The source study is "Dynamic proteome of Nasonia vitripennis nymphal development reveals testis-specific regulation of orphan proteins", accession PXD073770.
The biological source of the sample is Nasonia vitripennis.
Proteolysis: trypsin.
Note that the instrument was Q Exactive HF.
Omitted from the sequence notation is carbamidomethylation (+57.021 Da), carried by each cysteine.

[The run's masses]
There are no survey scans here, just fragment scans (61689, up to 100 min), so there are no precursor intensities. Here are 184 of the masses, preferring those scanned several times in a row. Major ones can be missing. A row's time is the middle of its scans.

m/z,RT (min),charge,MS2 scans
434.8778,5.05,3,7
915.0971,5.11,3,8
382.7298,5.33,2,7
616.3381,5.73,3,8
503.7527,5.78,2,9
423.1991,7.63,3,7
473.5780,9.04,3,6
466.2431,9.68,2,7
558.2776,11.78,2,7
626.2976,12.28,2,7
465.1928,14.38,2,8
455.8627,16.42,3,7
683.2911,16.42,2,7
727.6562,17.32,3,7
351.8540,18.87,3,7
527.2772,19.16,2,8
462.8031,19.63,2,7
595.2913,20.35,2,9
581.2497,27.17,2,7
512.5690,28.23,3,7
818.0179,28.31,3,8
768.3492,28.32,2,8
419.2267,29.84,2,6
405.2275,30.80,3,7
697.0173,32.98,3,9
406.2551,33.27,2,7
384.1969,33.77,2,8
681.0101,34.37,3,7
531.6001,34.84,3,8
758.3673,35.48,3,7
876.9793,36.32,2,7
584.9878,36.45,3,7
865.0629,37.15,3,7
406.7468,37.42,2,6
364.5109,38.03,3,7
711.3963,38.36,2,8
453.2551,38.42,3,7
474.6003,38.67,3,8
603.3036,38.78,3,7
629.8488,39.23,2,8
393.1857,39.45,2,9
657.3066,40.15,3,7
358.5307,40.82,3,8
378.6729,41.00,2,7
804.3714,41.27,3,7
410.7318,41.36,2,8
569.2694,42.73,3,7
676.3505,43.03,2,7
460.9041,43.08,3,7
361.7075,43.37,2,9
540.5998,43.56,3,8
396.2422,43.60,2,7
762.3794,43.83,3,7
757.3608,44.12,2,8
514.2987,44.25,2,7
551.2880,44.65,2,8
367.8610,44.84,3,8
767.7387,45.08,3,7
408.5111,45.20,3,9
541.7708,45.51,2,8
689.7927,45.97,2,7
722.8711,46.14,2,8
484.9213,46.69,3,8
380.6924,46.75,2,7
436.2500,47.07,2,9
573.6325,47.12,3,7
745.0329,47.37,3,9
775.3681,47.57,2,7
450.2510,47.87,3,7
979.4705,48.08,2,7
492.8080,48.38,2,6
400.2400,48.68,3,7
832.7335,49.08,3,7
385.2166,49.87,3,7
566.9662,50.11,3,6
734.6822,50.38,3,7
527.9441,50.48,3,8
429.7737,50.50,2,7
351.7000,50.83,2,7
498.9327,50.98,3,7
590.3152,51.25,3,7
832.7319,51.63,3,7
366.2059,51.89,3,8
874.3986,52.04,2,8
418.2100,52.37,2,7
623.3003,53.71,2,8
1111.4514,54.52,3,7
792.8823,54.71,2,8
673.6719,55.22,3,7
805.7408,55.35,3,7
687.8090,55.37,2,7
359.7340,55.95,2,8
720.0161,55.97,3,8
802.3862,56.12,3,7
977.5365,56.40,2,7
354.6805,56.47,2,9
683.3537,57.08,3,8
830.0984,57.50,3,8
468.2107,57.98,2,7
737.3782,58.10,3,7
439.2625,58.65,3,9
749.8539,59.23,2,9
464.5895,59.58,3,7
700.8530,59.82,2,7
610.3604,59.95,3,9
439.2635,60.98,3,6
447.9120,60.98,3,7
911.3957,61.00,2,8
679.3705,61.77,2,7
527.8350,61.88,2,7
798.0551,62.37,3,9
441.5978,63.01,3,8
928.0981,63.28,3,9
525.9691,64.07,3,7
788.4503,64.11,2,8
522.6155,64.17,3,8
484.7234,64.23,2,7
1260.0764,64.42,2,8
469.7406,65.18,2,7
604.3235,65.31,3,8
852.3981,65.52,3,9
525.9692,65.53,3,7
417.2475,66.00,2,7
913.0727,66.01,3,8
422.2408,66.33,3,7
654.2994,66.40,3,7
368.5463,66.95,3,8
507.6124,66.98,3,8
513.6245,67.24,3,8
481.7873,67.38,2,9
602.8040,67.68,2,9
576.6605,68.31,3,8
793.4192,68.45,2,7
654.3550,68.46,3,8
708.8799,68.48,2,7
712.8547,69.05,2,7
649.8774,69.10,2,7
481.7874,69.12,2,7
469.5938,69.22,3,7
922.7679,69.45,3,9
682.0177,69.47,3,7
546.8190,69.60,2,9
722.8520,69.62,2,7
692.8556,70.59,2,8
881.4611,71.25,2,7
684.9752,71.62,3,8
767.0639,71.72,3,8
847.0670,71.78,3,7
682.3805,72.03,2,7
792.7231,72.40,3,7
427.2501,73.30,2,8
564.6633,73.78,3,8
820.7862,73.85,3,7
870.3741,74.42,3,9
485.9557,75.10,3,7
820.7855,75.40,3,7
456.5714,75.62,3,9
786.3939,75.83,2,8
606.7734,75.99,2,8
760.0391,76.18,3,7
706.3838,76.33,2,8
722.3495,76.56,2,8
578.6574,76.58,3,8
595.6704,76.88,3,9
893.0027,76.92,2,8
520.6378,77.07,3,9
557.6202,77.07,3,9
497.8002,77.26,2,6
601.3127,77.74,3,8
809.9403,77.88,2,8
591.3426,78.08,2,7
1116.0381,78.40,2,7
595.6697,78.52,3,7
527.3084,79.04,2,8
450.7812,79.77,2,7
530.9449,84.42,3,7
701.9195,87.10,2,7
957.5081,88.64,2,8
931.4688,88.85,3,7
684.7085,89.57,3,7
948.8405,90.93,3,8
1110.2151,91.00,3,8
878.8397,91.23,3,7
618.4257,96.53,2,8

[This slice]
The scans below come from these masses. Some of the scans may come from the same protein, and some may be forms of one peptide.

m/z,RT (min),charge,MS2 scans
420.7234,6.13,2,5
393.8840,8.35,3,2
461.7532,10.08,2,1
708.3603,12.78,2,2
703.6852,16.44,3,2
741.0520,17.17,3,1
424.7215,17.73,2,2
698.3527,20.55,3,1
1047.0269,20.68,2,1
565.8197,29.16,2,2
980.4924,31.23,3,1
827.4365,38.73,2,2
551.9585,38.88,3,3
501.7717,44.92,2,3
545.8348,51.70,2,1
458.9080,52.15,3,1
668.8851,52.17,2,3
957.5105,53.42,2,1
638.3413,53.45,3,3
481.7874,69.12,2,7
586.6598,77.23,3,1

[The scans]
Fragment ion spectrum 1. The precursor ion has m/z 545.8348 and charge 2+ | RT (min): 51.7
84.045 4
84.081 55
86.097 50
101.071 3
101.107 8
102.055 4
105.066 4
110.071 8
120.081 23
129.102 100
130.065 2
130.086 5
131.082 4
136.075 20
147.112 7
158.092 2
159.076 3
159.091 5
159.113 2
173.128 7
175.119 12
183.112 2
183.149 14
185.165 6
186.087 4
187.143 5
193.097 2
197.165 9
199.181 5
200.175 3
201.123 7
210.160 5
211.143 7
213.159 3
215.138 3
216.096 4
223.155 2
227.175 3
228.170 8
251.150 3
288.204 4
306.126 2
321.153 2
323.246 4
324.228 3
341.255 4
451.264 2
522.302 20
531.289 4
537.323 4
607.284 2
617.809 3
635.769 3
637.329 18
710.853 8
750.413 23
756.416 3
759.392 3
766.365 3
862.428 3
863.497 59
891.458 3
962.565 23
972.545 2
Peptide call: KVLLDALYR
Match probability: 0.99
From: Apolipophorins (100120378, A0A7M7G5E8)
Marked peaks: 863.497 = y7+; 84.081 = imm K-NH3; 86.097 = imm L/I; 962.565 = y8+; 750.413 = y6+; 136.075 = imm Y; 522.302 = y4+; 637.329 = y5+; 175.119 = y1+; 228.170 = b2+; 101.107 = a1+; 211.143 = b2-NH3+; 185.165 = int VL-CO; 199.181 = int LL-CO; 210.160 = b2-H2O+; 341.255 = b3+; 537.323 = precursor-NH3++; 323.246 = b3-H2O+; 227.175 = int LL; 213.159 = int VL; 200.175 = a2+; 324.228 = b3-NH3+; 158.092 = y1-NH3+; 321.153 = y2-NH3+; 451.264 = y3+

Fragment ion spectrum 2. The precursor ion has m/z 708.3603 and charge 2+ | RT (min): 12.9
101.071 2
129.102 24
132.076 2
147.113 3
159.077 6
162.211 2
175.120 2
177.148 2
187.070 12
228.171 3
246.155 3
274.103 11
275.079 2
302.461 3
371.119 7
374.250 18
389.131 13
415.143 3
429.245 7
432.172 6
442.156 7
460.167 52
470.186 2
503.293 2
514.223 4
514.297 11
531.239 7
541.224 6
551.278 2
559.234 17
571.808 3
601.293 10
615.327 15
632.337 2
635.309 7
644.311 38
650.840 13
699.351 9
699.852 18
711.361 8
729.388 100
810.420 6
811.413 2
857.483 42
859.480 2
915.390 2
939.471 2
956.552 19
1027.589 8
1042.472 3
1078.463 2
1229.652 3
Peptide call: DASDAVKPEEARK
Match probability: 0.99
From: Apolipophorins (100120378, A0A7M7G5E8)
Marked peaks: 729.388 = y6+; 460.167 = b5+; 857.483 = y7+; 129.102 = y1-H2O+; 956.552 = y8+; 699.852 = precursor-NH3++; 374.250 = y3+; 559.234 = b6+; 615.327 = y11++; 650.840 = y12++; 389.131 = b4+; 187.070 = b2+; 274.103 = b3+; 514.297 = y9++; 699.351 = precursor-H2O++; 1027.589 = y9+; 635.309 = b12++; 371.119 = b4-H2O+; 531.239 = a6+; 442.156 = b5-H2O+; 429.245 = y7++; 159.077 = a2+; 432.172 = a5+; 541.224 = b6-H2O+; 1042.472 = b10+; 147.113 = y1+; 571.808 = y10++; 228.171 = int VK; 1229.652 = y11+; 503.293 = y4+; 632.337 = y5+

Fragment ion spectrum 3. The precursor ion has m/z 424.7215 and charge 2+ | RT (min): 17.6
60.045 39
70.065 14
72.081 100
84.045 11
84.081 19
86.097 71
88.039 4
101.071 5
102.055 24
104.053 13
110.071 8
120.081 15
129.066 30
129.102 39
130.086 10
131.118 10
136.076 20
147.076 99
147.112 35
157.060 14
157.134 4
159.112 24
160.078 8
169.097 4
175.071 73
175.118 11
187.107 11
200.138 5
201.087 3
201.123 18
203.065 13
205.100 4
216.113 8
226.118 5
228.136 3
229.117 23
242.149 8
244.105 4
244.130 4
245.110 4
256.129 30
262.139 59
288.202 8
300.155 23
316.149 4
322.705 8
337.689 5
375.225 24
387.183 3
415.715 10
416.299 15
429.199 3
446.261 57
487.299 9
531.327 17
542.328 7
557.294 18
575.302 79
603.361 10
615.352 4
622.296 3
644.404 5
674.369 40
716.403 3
Peptide call: SSVEAIDK
Match probability: 0.99
From: Apolipophorins (100120378, A0A7M7G5E8)
Marked peaks: 72.081 = imm V; 147.076 = a2+; 575.302 = y5+; 175.071 = b2+; 86.097 = imm L/I; 262.139 = y2+; 446.261 = y4+; 674.369 = y6+; 129.102 = y1-H2O+; 60.045 = a1+; 147.112 = y1+; 256.129 = b3-H2O+; 159.112 = int SV-CO; 102.055 = imm E; 375.225 = y3+; 300.155 = int VEA; 229.117 = int VE; 84.081 = imm K-NH3; 201.123 = int VE-CO; 557.294 = y5-H2O+; 157.060 = b2-H2O+; 84.045 = imm E-H2O; 187.107 = int SV; 130.086 = y1-NH3+; 415.715 = precursor-H2O++; 337.689 = y6++; 244.130 = y2-H2O+; 245.110 = y2-NH3+; 88.039 = imm D; 316.149 = int SVE; 169.097 = int SV-H2O; 201.087 = int EA; 429.199 = int EAID

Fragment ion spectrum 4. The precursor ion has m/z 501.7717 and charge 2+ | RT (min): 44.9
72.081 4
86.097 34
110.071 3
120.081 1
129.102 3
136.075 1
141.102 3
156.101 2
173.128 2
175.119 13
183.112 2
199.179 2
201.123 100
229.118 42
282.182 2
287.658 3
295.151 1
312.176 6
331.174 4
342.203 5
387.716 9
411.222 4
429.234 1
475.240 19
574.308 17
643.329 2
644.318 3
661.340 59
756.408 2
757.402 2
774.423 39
Peptide call: DILSVYHR
Match probability: 0.99
From: Apolipophorins (100120378, A0A7M7G5E8)
Marked peaks: 201.123 = a2+; 661.340 = y5+; 229.118 = b2+; 774.423 = y6+; 86.097 = imm L/I; 475.240 = y3+; 574.308 = y4+; 175.119 = y1+; 387.716 = y6++; 312.176 = y2+; 342.203 = b3+; 411.222 = b4-H2O+; 72.081 = imm V; 331.174 = y5++; 287.658 = y4++; 110.071 = imm H; 644.318 = y5-NH3+; 756.408 = y6-H2O+; 757.402 = y6-NH3+; 643.329 = y5-H2O+; 136.075 = imm Y; 295.151 = y2-NH3+; 429.234 = b4+

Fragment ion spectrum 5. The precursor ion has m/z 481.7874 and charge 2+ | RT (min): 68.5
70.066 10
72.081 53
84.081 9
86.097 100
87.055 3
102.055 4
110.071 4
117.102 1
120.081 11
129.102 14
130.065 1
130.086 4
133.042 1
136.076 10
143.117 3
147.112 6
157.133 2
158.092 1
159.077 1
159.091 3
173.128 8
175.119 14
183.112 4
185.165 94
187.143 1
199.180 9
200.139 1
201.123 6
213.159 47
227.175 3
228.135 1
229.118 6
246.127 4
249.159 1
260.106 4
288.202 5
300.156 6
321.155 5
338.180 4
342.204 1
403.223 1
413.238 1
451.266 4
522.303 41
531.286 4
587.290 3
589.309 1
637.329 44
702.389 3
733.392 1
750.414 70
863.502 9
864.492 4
Compared with scan 1, this peptide measures about 128.09 Da lighter. The peaks in common include scan 1's y1+, y3+, y4+, y5+, y6+ and y7+. Moved by the same mass: that scan's b3+ to 213.159 (b2+ here).
Peptide call: VLLDALYR
Match probability: 0.99
From: Apolipophorins (100120378, A0A7M7G5E8)
Marked peaks: 86.097 = imm L/I; 185.165 = a2+; 750.414 = y6+; 72.081 = imm V; 213.159 = b2+; 637.329 = y5+; 522.303 = y4+; 175.119 = y1+; 136.076 = imm Y; 863.502 = y7+; 199.180 = int LL-CO; 201.123 = int LD-CO; 300.156 = int LDA; 229.118 = int LD; 321.155 = y2-NH3+; 451.266 = y3+; 338.180 = y2+; 227.175 = int LL; 413.238 = int LLDA; 733.392 = y6-NH3+; 158.092 = y1-NH3+; 342.204 = int LLD

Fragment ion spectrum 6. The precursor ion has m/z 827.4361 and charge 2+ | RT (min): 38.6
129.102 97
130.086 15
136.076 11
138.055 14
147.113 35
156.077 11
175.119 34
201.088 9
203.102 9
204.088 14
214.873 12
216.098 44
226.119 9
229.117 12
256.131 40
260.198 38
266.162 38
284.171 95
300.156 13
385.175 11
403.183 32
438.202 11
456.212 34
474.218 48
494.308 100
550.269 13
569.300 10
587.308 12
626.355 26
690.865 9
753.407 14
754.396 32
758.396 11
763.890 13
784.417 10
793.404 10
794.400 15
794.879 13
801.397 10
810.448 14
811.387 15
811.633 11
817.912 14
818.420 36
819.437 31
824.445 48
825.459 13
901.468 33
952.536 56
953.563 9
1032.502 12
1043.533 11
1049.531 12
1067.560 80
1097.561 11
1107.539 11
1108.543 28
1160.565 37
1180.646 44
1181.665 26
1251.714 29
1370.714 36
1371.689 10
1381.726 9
Relative to scan 3, the neutral mass is about 805.43 Da heavier. Recurring here: scan 3's y1+. Moved by the same mass: that scan's y2+ to 1067.560 (y9+ here), y3+ to 1180.646 (y10+ here).
Peptide call: SSVEAIDKAMQPIHK
Match probability: 0.99
From: Apolipophorins (100120378, A0A7M7G5E8)
Marked peaks: 494.308 = y4+; 129.102 = y1-H2O+; 284.171 = y2+; 1067.560 = y9+; 952.536 = y8+; 824.445 = y7+; 474.218 = b5+; 1180.646 = y10+; 256.131 = b3-H2O+; 266.162 = y2-H2O+; 1160.565 = b11+; 1370.714 = b13+; 818.420 = precursor-H2O++; 147.113 = y1+; 456.212 = b5-H2O+; 901.468 = b9+; 403.183 = b4+; 754.396 = b14++; 626.355 = y11++; 130.086 = y1-NH3+; 753.407 = y6+; 300.156 = int VEA; 1032.502 = b10+; 229.117 = int VE; 587.308 = b6+; 385.175 = b4-H2O+; 569.300 = b6-H2O+; 226.119 = int QP; 690.865 = y12++; 201.088 = int EA

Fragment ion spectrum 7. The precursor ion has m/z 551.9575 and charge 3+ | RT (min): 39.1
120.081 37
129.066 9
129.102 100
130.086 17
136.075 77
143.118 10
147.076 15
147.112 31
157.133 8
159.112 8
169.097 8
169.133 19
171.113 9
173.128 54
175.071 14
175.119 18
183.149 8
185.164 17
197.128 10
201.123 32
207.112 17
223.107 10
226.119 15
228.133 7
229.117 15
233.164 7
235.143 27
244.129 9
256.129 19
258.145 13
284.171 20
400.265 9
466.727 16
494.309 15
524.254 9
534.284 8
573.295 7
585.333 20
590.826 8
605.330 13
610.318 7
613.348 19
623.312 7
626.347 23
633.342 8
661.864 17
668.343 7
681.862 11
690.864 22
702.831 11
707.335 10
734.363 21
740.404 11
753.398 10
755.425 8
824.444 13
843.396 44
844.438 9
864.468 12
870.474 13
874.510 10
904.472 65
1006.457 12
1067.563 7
Same neutral mass as scan 6, at another charge and at about the same time. Shared peaks include scan 6's y1+, y2+, y4+, y6+, y7+, y9+, y11++ and y12++.
Peptide call: SSVEAIDKAMQPIHK
Match probability: 0.99
From: Apolipophorins (100120378, A0A7M7G5E8)
Marked peaks: 129.102 = y1-H2O+; 147.112 = y1+; 626.347 = y11++; 690.864 = y12++; 284.171 = y2+; 256.129 = b3-H2O+; 130.086 = y1-NH3+; 147.076 = a2+; 494.309 = y4+; 175.071 = b2+; 824.444 = y7+; 605.330 = y5-NH3+; 681.862 = y12-H2O++; 740.404 = y13++; 753.398 = y6+; 534.284 = y9++; 590.826 = y10++; 1067.563 = y9+

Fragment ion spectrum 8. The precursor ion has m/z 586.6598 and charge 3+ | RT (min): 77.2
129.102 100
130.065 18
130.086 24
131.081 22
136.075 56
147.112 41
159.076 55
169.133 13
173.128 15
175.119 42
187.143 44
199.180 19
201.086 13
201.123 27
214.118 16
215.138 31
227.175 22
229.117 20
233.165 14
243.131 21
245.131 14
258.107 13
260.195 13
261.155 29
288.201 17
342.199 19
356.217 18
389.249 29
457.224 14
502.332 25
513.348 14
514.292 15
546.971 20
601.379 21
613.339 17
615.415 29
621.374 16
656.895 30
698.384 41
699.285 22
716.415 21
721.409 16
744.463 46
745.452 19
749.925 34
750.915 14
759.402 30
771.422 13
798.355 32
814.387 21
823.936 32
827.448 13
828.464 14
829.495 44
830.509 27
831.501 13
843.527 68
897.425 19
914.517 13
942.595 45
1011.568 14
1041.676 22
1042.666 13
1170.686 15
Peptide call: TGTGEAAEVVVELIKNK
Match probability: 0.99
From: Apolipophorins (100120378, A0A7M7G5E8)
Marked peaks: 129.102 = y1-H2O+; 843.527 = y7+; 159.076 = b2+; 744.463 = y6+; 942.595 = y8+; 147.112 = y1+; 749.925 = y14++; 798.355 = b9-H2O+; 656.895 = y12++; 615.415 = y5+; 389.249 = y3+; 261.155 = y2+; 502.332 = y4+; 130.086 = y1-NH3+; 131.081 = y2++; 699.285 = b8-H2O+; 342.199 = int VEL; 897.425 = b10-H2O+; 356.217 = int ELI; 621.374 = y11++; 721.409 = y13++; 258.107 = int GEA

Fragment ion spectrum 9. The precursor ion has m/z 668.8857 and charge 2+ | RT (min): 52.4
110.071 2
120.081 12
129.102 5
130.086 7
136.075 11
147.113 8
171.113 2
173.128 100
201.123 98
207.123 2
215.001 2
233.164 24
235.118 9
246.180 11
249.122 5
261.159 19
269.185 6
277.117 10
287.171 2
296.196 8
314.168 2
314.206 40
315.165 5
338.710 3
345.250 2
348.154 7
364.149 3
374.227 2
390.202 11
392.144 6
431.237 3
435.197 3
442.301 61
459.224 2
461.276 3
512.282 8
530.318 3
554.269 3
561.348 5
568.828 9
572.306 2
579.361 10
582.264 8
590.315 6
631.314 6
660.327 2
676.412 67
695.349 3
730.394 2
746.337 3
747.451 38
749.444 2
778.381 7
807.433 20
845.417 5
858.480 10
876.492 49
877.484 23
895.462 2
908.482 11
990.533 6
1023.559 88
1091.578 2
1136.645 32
Peptide call: SIIFEAPHPVVK
Match probability: 0.99
From: Apolipophorins (100120378, A0A7M7G5E8)
Marked peaks: 173.128 = a2+; 201.123 = b2+; 1023.559 = y9+; 676.412 = y6+; 442.301 = y4+; 876.492 = y8+; 314.206 = b3+; 747.451 = y7+; 1136.645 = y10+; 233.164 = int IF-CO; 261.159 = int IF; 120.081 = imm F; 246.180 = y2+; 390.202 = int IFE; 579.361 = y5+; 277.117 = int FE; 858.480 = y8-H2O+; 568.828 = y10++; 235.118 = int PH; 512.282 = y9++; 147.113 = y1+; 296.196 = b3-H2O+; 348.154 = int FEA; 130.086 = y1-NH3+; 590.315 = b5+; 249.122 = int FE-CO; 129.102 = y1-H2O+; 435.197 = int EAPH; 431.237 = int PHPV; 461.276 = b4+; 338.710 = y6++; 1091.578 = b10+; 895.462 = b8+; 345.250 = y3+; 110.071 = imm H; 374.227 = y7++; 572.306 = b5-H2O+; 207.123 = int PH-CO

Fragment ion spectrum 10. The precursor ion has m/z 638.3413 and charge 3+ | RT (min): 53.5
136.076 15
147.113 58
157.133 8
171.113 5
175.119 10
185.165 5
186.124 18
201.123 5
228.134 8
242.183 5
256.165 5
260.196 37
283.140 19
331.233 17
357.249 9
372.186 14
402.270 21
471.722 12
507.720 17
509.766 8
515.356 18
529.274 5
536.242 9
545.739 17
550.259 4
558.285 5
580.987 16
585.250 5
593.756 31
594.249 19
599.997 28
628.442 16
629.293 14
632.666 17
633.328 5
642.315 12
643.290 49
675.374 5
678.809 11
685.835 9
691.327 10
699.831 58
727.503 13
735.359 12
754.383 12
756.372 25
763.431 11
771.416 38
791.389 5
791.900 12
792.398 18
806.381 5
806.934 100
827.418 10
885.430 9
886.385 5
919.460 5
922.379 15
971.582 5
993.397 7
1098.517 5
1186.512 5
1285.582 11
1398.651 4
Peptide call: DGKANNRADEDVIIAALK
Match probability: 0.99
From: Apolipophorins (100120378, A0A7M7G5E8)
Marked peaks: 806.934 = y15++; 699.831 = b13++; 147.113 = y1+; 643.290 = b12++; 771.416 = y14++; 260.196 = y2+; 593.756 = b11++; 599.997 = y17+++; 756.372 = b7+; 402.270 = y4+; 283.140 = b3-H2O+; 515.356 = y5+; 186.124 = int GK; 792.398 = b15++ M+1; 632.666 = precursor-NH3+++; 331.233 = y3+; 628.442 = y6+; 580.987 = y16+++; 372.186 = b4+; 727.503 = y7+; 791.900 = b15++; 471.722 = b9++; 1285.582 = b12+; 827.418 = b8+; 691.327 = b13-NH3++; 536.242 = b10++; 971.582 = y9+; 1186.512 = b11+; 585.250 = b11-NH3++; 242.183 = y2-H2O+; 256.165 = int IAA; 1398.651 = b13+

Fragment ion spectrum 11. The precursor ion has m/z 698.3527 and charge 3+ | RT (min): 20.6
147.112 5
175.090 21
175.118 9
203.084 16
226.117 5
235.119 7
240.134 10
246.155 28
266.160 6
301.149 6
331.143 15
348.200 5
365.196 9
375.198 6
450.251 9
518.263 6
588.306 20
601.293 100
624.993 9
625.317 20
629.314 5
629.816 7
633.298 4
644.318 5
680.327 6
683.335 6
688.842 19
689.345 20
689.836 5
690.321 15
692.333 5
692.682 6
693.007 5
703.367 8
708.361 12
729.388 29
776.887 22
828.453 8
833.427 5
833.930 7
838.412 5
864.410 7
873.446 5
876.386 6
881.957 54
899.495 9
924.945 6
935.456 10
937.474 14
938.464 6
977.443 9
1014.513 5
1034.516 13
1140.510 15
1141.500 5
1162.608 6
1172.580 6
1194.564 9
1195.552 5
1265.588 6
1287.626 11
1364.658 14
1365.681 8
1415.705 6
Peptide call: AMQPIHKDASDAVKPEEAR
Match probability: 0.99
From: Apolipophorins (100120378, A0A7M7G5E8)
Marked peaks: 601.293 = y5+; 881.957 = y16++; 729.388 = y6+; 246.155 = y2+; 776.887 = y14++; 175.090 = a2+; 588.306 = y16+++; 203.084 = b2+; 331.143 = b3+; 1364.658 = b13+; 937.474 = y17-NH3++; 708.361 = y13++; 1287.626 = y12+; 175.118 = y1+; 450.251 = y8++; 899.495 = y8+; 365.196 = y6++; 1194.564 = b11+; 828.453 = y7+; 833.930 = y15++ M+1; 1265.588 = b12+; 375.198 = y3+; 266.160 = int HK; 301.149 = y5++; 1415.705 = y13+; 1172.580 = y11+; 692.682 = precursor-NH3+++; 348.200 = int PIH; 833.427 = y15++; 873.446 = y16-NH3++; 226.117 = int QP; 1014.513 = y9+; 644.318 = y12++; 633.298 = b12++

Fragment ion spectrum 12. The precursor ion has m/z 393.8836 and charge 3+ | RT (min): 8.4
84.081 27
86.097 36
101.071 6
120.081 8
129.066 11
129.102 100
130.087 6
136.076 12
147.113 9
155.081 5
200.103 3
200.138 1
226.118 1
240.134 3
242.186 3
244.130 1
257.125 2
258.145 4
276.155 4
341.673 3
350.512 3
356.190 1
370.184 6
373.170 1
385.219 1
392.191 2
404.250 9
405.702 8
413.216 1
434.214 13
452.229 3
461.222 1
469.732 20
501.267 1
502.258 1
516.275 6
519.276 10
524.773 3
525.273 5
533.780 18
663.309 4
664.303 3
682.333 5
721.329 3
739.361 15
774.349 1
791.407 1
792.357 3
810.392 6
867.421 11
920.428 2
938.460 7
Peptide call: IKAGAGYDKEK
Match probability: 0.99
From: Apolipophorins (100120378, A0A7M7G5E8)
Marked peaks: 129.102 = y1-H2O+; 86.097 = imm L/I; 84.081 = imm K-NH3; 469.732 = y9++; 533.780 = y10++; 739.361 = y6+; 434.214 = y8++; 136.076 = imm Y; 867.421 = y8+; 129.066 = int AG; 519.276 = y4+; 404.250 = y3+; 147.113 = y1+; 405.702 = y7++; 938.460 = y9+; 130.087 = y1-NH3+; 810.392 = y7+; 101.071 = int AG-CO; 370.184 = y6++; 682.333 = y5+; 276.155 = y2+; 258.145 = y2-H2O+; 242.186 = b2+; 524.773 = y10-H2O++; 341.673 = y5++; 200.103 = int AGA; 257.125 = int AGAG; 244.130 = int DK; 461.222 = y9-NH3++; 501.267 = y4-H2O+; 356.190 = y10+++; 200.138 = int KA; 373.170 = int DKE

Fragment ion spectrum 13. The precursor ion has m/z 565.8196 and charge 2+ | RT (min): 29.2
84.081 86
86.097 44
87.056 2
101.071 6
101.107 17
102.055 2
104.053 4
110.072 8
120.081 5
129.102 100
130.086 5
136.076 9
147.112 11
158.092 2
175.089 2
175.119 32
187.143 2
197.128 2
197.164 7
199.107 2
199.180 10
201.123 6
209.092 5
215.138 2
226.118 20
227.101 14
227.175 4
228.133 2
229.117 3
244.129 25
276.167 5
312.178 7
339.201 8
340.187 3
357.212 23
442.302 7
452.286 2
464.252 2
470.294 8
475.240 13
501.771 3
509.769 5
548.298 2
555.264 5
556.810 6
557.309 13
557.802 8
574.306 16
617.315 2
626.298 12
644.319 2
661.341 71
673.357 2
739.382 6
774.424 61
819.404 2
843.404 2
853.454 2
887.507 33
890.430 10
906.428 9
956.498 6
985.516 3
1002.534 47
Compared with scan 4, the neutral mass is about 128.10 Da heavier. Shared peaks include that scan's y1+, y2+, y3+, y4+, y5+ and y6+. Moved by the same mass: scan 4's b2+ to 357.212 (b3+ here), b3+ to 470.294 (b4+ here).
Peptide call: KDILSVYHR
Match probability: 0.99
From: Apolipophorins (100120378, A0A7M7G5E8)
Marked peaks: 84.081 = imm K-NH3; 661.341 = y5+; 774.424 = y6+; 1002.534 = y8+; 86.097 = imm L/I; 887.507 = y7+; 175.119 = y1+; 244.129 = b2+; 357.212 = b3+; 226.118 = b2-H2O+; 101.107 = a1+; 574.306 = y4+; 227.101 = b2-NH3+; 475.240 = y3+; 557.309 = precursor-NH3++; 199.180 = int IL-CO; 136.076 = imm Y; 470.294 = b4+; 110.072 = imm H; 339.201 = b3-H2O+; 442.302 = a4+; 312.178 = y2+; 556.810 = precursor-H2O++; 201.123 = int LS; 227.175 = int IL; 340.187 = b3-NH3+; 229.117 = int DI; 501.771 = y8++; 985.516 = y8-NH3+; 158.092 = y1-NH3+; 452.286 = b4-H2O+; 644.319 = y5-NH3+

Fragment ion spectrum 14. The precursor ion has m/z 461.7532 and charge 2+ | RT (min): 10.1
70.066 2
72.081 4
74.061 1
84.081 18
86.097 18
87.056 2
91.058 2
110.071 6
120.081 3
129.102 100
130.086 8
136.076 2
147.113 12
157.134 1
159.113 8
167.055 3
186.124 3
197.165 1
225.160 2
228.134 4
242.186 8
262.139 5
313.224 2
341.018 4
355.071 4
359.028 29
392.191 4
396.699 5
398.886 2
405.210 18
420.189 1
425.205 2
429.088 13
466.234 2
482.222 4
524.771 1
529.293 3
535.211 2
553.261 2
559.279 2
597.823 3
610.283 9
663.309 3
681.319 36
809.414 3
Relative to scan 12, this peptide measures about 257.14 Da lighter. Recurring here: that scan's b2+ and y1+. Moved by the same mass: that scan's y4+ to 262.139 (y2+ here), y5+ to 425.205 (y3+ here), y6+ to 482.222 (y4+ here), y7+ to 553.261 (y5+ here), y8+ to 610.283 (y6+ here).
Peptide call: IKAGAGYDK
Match probability: 0.99
From: Apolipophorins (100120378, A0A7M7G5E8)
Marked peaks: 129.102 = y1-H2O+; 681.319 = y7+; 84.081 = imm K-NH3; 86.097 = imm L/I; 405.210 = y8++; 147.113 = y1+; 610.283 = y6+; 130.086 = y1-NH3+; 242.186 = b2+; 396.699 = y8-NH3++; 262.139 = y2+; 482.222 = y4+; 663.309 = y7-H2O+; 809.414 = y8+; 136.076 = imm Y; 553.261 = y5+; 313.224 = b3+; 425.205 = y3+; 225.160 = b2-NH3+

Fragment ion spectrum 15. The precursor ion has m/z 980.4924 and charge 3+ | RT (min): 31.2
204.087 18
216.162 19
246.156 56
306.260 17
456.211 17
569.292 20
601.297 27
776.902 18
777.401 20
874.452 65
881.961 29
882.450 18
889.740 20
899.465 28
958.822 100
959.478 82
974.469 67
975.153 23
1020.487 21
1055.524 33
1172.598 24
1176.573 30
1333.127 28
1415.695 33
Peptide call: SSVEAIDKAM[Oxidation]QPIHKDASDAVKPEEAR as its M+1 isotope
Match probability: 0.90
From: Apolipophorins (100120378, A0A7M7G5E8)
Marked peaks: 958.822 = precursor-CH4SO+++; 974.469 = precursor-NH3+++; 246.156 = y2+; 1415.695 = y13+; 1176.573 = b11+; 881.961 = y16++; 601.297 = y5+; 1172.598 = y11+; 1020.487 = b19++; 777.401 = y14++ M+1; 569.292 = b6-H2O+; 776.902 = y14++; 456.211 = b5-H2O+

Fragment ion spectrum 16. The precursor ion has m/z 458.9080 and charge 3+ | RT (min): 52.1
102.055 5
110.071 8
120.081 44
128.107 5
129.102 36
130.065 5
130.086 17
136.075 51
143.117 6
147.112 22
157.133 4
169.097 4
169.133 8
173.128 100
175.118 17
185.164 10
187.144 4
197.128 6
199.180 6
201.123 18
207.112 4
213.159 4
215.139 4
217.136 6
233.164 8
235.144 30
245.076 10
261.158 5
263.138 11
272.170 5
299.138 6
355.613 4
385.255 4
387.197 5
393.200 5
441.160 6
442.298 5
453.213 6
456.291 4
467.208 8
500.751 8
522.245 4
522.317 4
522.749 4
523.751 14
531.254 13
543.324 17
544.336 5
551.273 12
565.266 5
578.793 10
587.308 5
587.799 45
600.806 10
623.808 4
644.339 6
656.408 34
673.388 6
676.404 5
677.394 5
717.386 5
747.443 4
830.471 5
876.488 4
Relative to scan 9, the neutral mass is about 37.95 Da heavier. The peaks in common include scan 9's b2+, y1+, y4+, y6+ and y7+. Moved by the same mass, divided by the ion's charge: scan 9's y9++ to 531.254, y10++ to 587.799.
Peptide call: SIIFEAPHPVVK plus a calcium ion in place of two protons (+37.947 Da), site not determined
Match probability: 0.90
From: Apolipophorins (100120378, A0A7M7G5E8)
Marked peaks: 173.128 = y3++; 587.799 = y10++; 120.081 = imm F; 129.102 = y1-H2O+; 147.112 = y1+; 201.123 = b2+; 130.086 = y1-NH3+; 531.254 = y9++; 578.793 = y10-H2O++; 467.208 = b8++; 110.071 = imm H; 169.133 = int PV-CO; 233.164 = int IF-CO; 197.128 = int PV; 644.339 = y11++; 676.404 = y6+; 565.266 = b10++; 442.298 = y4+; 261.158 = int IF; 522.749 = y9-NH3++; 747.443 = y7+; 169.097 = int AP; 522.245 = y9-H2O++

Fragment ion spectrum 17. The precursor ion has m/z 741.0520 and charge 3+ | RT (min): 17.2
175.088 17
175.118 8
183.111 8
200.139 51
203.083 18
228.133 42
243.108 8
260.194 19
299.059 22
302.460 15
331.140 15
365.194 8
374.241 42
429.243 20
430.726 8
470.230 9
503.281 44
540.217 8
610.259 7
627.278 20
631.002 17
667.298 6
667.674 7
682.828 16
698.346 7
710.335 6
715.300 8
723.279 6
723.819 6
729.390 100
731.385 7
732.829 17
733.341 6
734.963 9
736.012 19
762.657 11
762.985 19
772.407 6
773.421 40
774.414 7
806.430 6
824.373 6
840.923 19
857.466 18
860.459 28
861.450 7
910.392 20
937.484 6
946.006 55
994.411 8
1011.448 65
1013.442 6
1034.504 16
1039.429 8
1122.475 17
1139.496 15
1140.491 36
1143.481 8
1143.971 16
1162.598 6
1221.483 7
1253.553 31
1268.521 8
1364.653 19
Relative to scan 11, this peptide measures about 128.10 Da heavier. The peaks in common include that scan's b2+, b3+ and b13+. Shifted by that mass, divided by the ion's charge: that scan's y5+ to 729.390 (y6+ here), y5++ to 365.194 (y6++ here), y6++ to 429.243 (y7++ here), y13++ to 772.407 (y14++ here), y14++ to 840.923 (y15++ here).
Peptide call: AMQPIHKDASDAVKPEEARK
Match probability: 0.90
From: Apolipophorins (100120378, A0A7M7G5E8)
Marked peaks: 729.390 = y6+; 946.006 = y17++; 503.281 = y4+; 374.241 = y3+; 429.243 = y7++; 840.923 = y15++; 1364.653 = b13+; 857.466 = y7+; 203.083 = b2+; 175.088 = a2+; 631.002 = y17+++; 682.828 = b13++; 331.140 = b3+; 365.194 = y6++; 937.484 = y17-NH3++; 772.407 = y14++; 806.430 = b7+

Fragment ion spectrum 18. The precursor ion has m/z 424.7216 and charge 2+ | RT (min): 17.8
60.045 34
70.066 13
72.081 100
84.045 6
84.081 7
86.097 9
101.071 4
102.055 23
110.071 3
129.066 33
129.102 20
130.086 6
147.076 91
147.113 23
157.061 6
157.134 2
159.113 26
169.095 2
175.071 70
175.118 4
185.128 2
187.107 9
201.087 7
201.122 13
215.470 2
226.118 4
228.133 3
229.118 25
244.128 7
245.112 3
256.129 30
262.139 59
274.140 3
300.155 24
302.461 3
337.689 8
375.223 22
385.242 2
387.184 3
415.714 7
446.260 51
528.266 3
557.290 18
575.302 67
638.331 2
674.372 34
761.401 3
Same precursor as scan 3 and at about the same time. Shared peaks include that scan's b2+, y1+, y2+, y3+, y4+, y5+, y6+ and y6++.
Peptide call: SSVEAIDK
Match probability: 0.99
From: Apolipophorins (100120378, A0A7M7G5E8)
Marked peaks: 72.081 = imm V; 147.076 = a2+; 175.071 = b2+; 575.302 = y5+; 262.139 = y2+; 446.260 = y4+; 60.045 = a1+; 674.372 = y6+; 256.129 = b3-H2O+; 159.113 = int SV-CO; 229.118 = int VE; 300.155 = int VEA; 147.113 = y1+; 102.055 = imm E; 375.223 = y3+; 129.102 = y1-H2O+; 557.290 = y5-H2O+; 201.122 = int VE-CO; 187.107 = int SV; 86.097 = imm L/I; 337.689 = y6++; 201.087 = int EA; 244.128 = y2-H2O+; 84.081 = imm K-NH3; 415.714 = precursor-H2O++; 84.045 = imm E-H2O; 130.086 = y1-NH3+; 157.061 = b2-H2O+; 274.140 = b3+; 761.401 = y7+; 387.184 = int SVEA; 245.112 = y2-NH3+; 185.128 = int AI; 157.134 = int AI-CO; 169.095 = int SV-H2O

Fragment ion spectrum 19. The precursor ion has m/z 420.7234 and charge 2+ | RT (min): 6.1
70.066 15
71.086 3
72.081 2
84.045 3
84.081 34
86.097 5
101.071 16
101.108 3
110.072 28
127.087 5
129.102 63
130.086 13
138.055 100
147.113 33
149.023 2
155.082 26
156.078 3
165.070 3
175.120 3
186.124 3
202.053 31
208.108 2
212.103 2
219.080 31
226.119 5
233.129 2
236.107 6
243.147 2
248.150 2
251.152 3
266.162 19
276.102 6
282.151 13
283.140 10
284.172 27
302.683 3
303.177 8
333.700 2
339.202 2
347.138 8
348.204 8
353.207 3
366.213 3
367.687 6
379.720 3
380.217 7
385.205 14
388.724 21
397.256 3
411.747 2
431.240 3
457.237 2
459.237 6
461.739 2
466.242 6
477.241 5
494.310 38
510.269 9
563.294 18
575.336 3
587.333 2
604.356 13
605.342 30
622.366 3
Compared with scan 7, the neutral mass is about 813.42 Da lighter. The peaks in common include that scan's y1+, y2+ and y4+.
Peptide call: AM[Oxidation]QPIHK
Match probability: 0.99
From: Apolipophorins (100120378, A0A7M7G5E8)
Marked peaks: 129.102 = y1-H2O+; 494.310 = y4+; 84.081 = imm K-NH3; 147.113 = y1+; 219.080 = b2+; 605.342 = y5-NH3+; 110.072 = imm H; 284.172 = y2+; 155.082 = b2-CH4SO+; 388.724 = precursor-CH4SO++; 266.162 = y2-H2O+; 101.071 = imm Q; 70.066 = imm P; 385.205 = y6++; 130.086 = y1-NH3+; 283.140 = b3-CH4SO+; 303.177 = y5-NH3++; 347.138 = b3+; 348.204 = int PIH; 86.097 = imm L/I; 397.256 = y3+; 84.045 = imm Q-NH3; 622.366 = y5+; 101.108 = imm K; 353.207 = y6-CH4SO++; 339.202 = int QPI

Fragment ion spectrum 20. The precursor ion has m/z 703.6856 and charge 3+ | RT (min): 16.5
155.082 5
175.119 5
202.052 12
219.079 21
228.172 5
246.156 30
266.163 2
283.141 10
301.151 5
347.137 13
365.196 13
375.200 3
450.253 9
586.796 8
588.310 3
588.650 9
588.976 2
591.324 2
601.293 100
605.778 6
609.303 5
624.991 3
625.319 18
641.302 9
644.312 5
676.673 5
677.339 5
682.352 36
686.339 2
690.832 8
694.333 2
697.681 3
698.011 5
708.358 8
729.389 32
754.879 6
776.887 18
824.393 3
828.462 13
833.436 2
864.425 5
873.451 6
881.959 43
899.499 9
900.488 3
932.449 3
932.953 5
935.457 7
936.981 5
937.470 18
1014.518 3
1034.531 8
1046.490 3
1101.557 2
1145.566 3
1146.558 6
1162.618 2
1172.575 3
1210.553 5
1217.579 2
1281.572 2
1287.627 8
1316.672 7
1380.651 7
Against scan 11, the neutral mass is about 16.00 Da heavier. The peaks in common include that scan's y11+, y12+, y12++, y13++, y14++, y15++, y16++ and y16+++. Moved by the same mass, divided by the ion's charge: that scan's b2+ to 219.079, b3+ to 347.137, b11+ to 1210.553, b12+ to 1281.572, b12++ to 641.302.
Peptide call: AM[Oxidation]QPIHKDASDAVKPEEAR
Match probability: 0.99
From: Apolipophorins (100120378, A0A7M7G5E8)
Marked peaks: 601.293 = y5+; 881.959 = y16++; 682.352 = precursor-CH4SO+++; 729.389 = y6+; 246.156 = y2+; 219.079 = b2+; 776.887 = y14++; 937.470 = b8+; 365.196 = y6++; 347.137 = b3+; 828.462 = y7+; 283.141 = b3-CH4SO+; 450.253 = y8++; 899.499 = y8+; 641.302 = b12++; 586.796 = y11++; 708.358 = y13++; 690.832 = b13++; 1287.627 = y12+; 1380.651 = b13+; 1146.558 = b11-CH4SO+; 754.879 = b14++; 605.778 = b11++; 873.451 = y16-NH3++; 698.011 = precursor-NH3+++; 1210.553 = b11+; 936.981 = y17-H2O++; 175.119 = y1+; 301.151 = y5++; 644.312 = y12++; 932.953 = b17++ M+1; 155.082 = b2-CH4SO+; 228.172 = int VK; 932.449 = b17++; 375.200 = y3+; 588.310 = y16+++; 1014.518 = y9+; 1172.575 = y11+; 697.681 = precursor-H2O+++; 1281.572 = b12+; 266.163 = int HK; 833.436 = y15++; 694.333 = b6+; 1101.557 = y10+; 591.324 = int PIHKD

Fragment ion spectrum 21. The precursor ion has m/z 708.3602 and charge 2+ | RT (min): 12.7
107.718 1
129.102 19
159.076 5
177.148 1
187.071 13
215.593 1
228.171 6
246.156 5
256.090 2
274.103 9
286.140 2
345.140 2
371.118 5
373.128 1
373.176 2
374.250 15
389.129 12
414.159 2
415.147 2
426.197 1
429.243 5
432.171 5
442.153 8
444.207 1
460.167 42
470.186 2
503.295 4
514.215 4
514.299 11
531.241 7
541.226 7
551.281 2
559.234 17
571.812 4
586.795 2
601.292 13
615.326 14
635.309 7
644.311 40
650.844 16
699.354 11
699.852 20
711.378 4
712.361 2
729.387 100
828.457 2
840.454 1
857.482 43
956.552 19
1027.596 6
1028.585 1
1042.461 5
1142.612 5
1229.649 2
Same precursor as scan 2 and at about the same time. Shared peaks include that scan's y7++, y8+, y9+, y9++, y10++, y11+, y11++ and y12++.
Peptide call: DASDAVKPEEARK
Match probability: 0.99
From: Apolipophorins (100120378, A0A7M7G5E8)
Marked peaks: 729.387 = y6+; 857.482 = y7+; 460.167 = b5+; 699.852 = precursor-NH3++; 956.552 = y8+; 129.102 = y1-H2O+; 559.234 = b6+; 650.844 = y12++; 374.250 = y3+; 615.326 = y11++; 187.071 = b2+; 389.129 = b4+; 699.354 = precursor-H2O++; 514.299 = y9++; 274.103 = b3+; 442.153 = b5-H2O+; 541.226 = b6-H2O+; 635.309 = b12++; 531.241 = a6+; 1027.596 = y9+; 228.171 = int VK; 371.118 = b4-H2O+; 429.243 = y7++; 159.076 = a2+; 432.171 = a5+; 1142.612 = y10+; 1042.461 = b10+; 503.295 = y4+; 571.812 = y10++; 711.378 = y6-H2O+; 712.361 = y6-NH3+; 345.140 = int ASDA; 256.090 = b3-H2O+; 286.140 = int DAV; 1229.649 = y11+; 840.454 = y7-NH3+

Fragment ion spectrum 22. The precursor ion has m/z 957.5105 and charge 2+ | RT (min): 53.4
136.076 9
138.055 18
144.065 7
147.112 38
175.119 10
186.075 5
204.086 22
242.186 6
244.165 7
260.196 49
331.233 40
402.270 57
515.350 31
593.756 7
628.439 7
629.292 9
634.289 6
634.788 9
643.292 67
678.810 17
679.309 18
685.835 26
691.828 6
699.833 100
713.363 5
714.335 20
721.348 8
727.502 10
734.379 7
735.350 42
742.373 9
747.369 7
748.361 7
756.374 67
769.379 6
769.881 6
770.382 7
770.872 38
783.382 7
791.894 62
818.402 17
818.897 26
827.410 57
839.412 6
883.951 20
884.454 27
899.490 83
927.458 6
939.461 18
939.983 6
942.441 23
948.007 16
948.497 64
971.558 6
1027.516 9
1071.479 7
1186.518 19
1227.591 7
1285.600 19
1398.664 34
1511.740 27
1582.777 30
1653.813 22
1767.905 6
Peptide call: DGKANNRADEDVIIAALK as its M+1 isotope
Match probability: 0.98
From: Apolipophorins (100120378, A0A7M7G5E8)
Marked peaks: 699.833 = b13++; 899.490 = y17++; 756.374 = b7+; 643.292 = b12++; 948.497 = precursor-NH3++; 791.894 = b15++; 402.270 = y4+; 827.410 = b8+; 260.196 = y2+; 331.233 = y3+; 147.112 = y1+; 1398.664 = b13+; 515.350 = y5+; 1582.777 = b15+; 1511.740 = b14+; 884.454 = b17++ M+1; 818.897 = b16-NH3++; 942.441 = b9+; 1653.813 = b16+; 883.951 = b17++; 1186.518 = b11+; 818.402 = b16-H2O++; 948.007 = precursor-H2O++; 727.502 = y7+; 634.788 = b12-H2O++ M+1; 593.756 = b11++; 783.382 = b15-NH3++; 628.439 = y6+; 747.369 = b14-H2O++; 1071.479 = b10+; 634.289 = b12-H2O++; 242.186 = y2-H2O+

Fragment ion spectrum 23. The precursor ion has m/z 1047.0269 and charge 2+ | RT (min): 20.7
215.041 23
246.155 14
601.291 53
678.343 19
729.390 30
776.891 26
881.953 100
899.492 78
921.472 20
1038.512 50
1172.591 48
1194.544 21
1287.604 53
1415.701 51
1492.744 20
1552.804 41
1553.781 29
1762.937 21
Same neutral mass as scan 11, in a different charge state and at about the same time. Shared peaks include that scan's y5+, y6+, y8+, y11+, y12+, y13+, y14++ and y16++.
Peptide call: AMQPIHKDASDAVKPEEAR
Match probability: 0.99
From: Apolipophorins (100120378, A0A7M7G5E8)
Marked peaks: 881.953 = y16++; 899.492 = y8+; 1287.604 = y12+; 601.291 = y5+; 1415.701 = y13+; 1038.512 = precursor-NH3++; 1172.591 = y11+; 729.390 = y6+; 776.891 = y14++; 1194.544 = b11+; 1762.937 = y16+; 1492.744 = b14+; 921.472 = b8+; 678.343 = b6+; 246.155 = y2+

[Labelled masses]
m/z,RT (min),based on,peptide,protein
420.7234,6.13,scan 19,AM[Oxidation]QPIHK,Apolipophorins (A0A7M7G5E8)
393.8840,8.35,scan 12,IKAGAGYDKEK,Apolipophorins (A0A7M7G5E8)
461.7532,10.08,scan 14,IKAGAGYDK,Apolipophorins (A0A7M7G5E8)
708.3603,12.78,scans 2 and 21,DASDAVKPEEARK,Apolipophorins (A0A7M7G5E8)
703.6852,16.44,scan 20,AM[Oxidation]QPIHKDASDAVKPEEAR,Apolipophorins (A0A7M7G5E8)
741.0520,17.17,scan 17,AMQPIHKDASDAVKPEEARK,Apolipophorins (A0A7M7G5E8)
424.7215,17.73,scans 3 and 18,SSVEAIDK,Apolipophorins (A0A7M7G5E8)
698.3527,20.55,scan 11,AMQPIHKDASDAVKPEEAR,Apolipophorins (A0A7M7G5E8)
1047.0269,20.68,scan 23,AMQPIHKDASDAVKPEEAR,Apolipophorins (A0A7M7G5E8)
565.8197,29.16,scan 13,KDILSVYHR,Apolipophorins (A0A7M7G5E8)
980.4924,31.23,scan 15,SSVEAIDKAM[Oxidation]QPIHKDASDAVKPEEAR as its M+1 isotope,Apolipophorins (A0A7M7G5E8)
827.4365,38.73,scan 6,SSVEAIDKAMQPIHK,Apolipophorins (A0A7M7G5E8)
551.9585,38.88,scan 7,SSVEAIDKAMQPIHK,Apolipophorins (A0A7M7G5E8)
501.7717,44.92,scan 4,DILSVYHR,Apolipophorins (A0A7M7G5E8)
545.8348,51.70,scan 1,KVLLDALYR,Apolipophorins (A0A7M7G5E8)
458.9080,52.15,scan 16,"SIIFEAPHPVVK plus a calcium ion in place of two protons (+37.947 Da), site not determined",Apolipophorins (A0A7M7G5E8)
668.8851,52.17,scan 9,SIIFEAPHPVVK,Apolipophorins (A0A7M7G5E8)
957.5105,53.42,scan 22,DGKANNRADEDVIIAALK as its M+1 isotope,Apolipophorins (A0A7M7G5E8)
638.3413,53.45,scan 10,DGKANNRADEDVIIAALK,Apolipophorins (A0A7M7G5E8)
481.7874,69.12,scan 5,VLLDALYR,Apolipophorins (A0A7M7G5E8)
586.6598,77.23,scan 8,TGTGEAAEVVVELIKNK,Apolipophorins (A0A7M7G5E8)

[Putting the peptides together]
- Scans 1, 2, 3, 4, 5, 6, 7, 8, 9, 10, 11, 12, 13, 14, 15, 16, 17, 18, 19, 20, 21, 22 and 23: 16 peptides of Apolipophorins (100120378, A0A7M7G5E8). These scans cover residues 279-318, 332-351, 354-379 and 456-473 of its 3385 residues.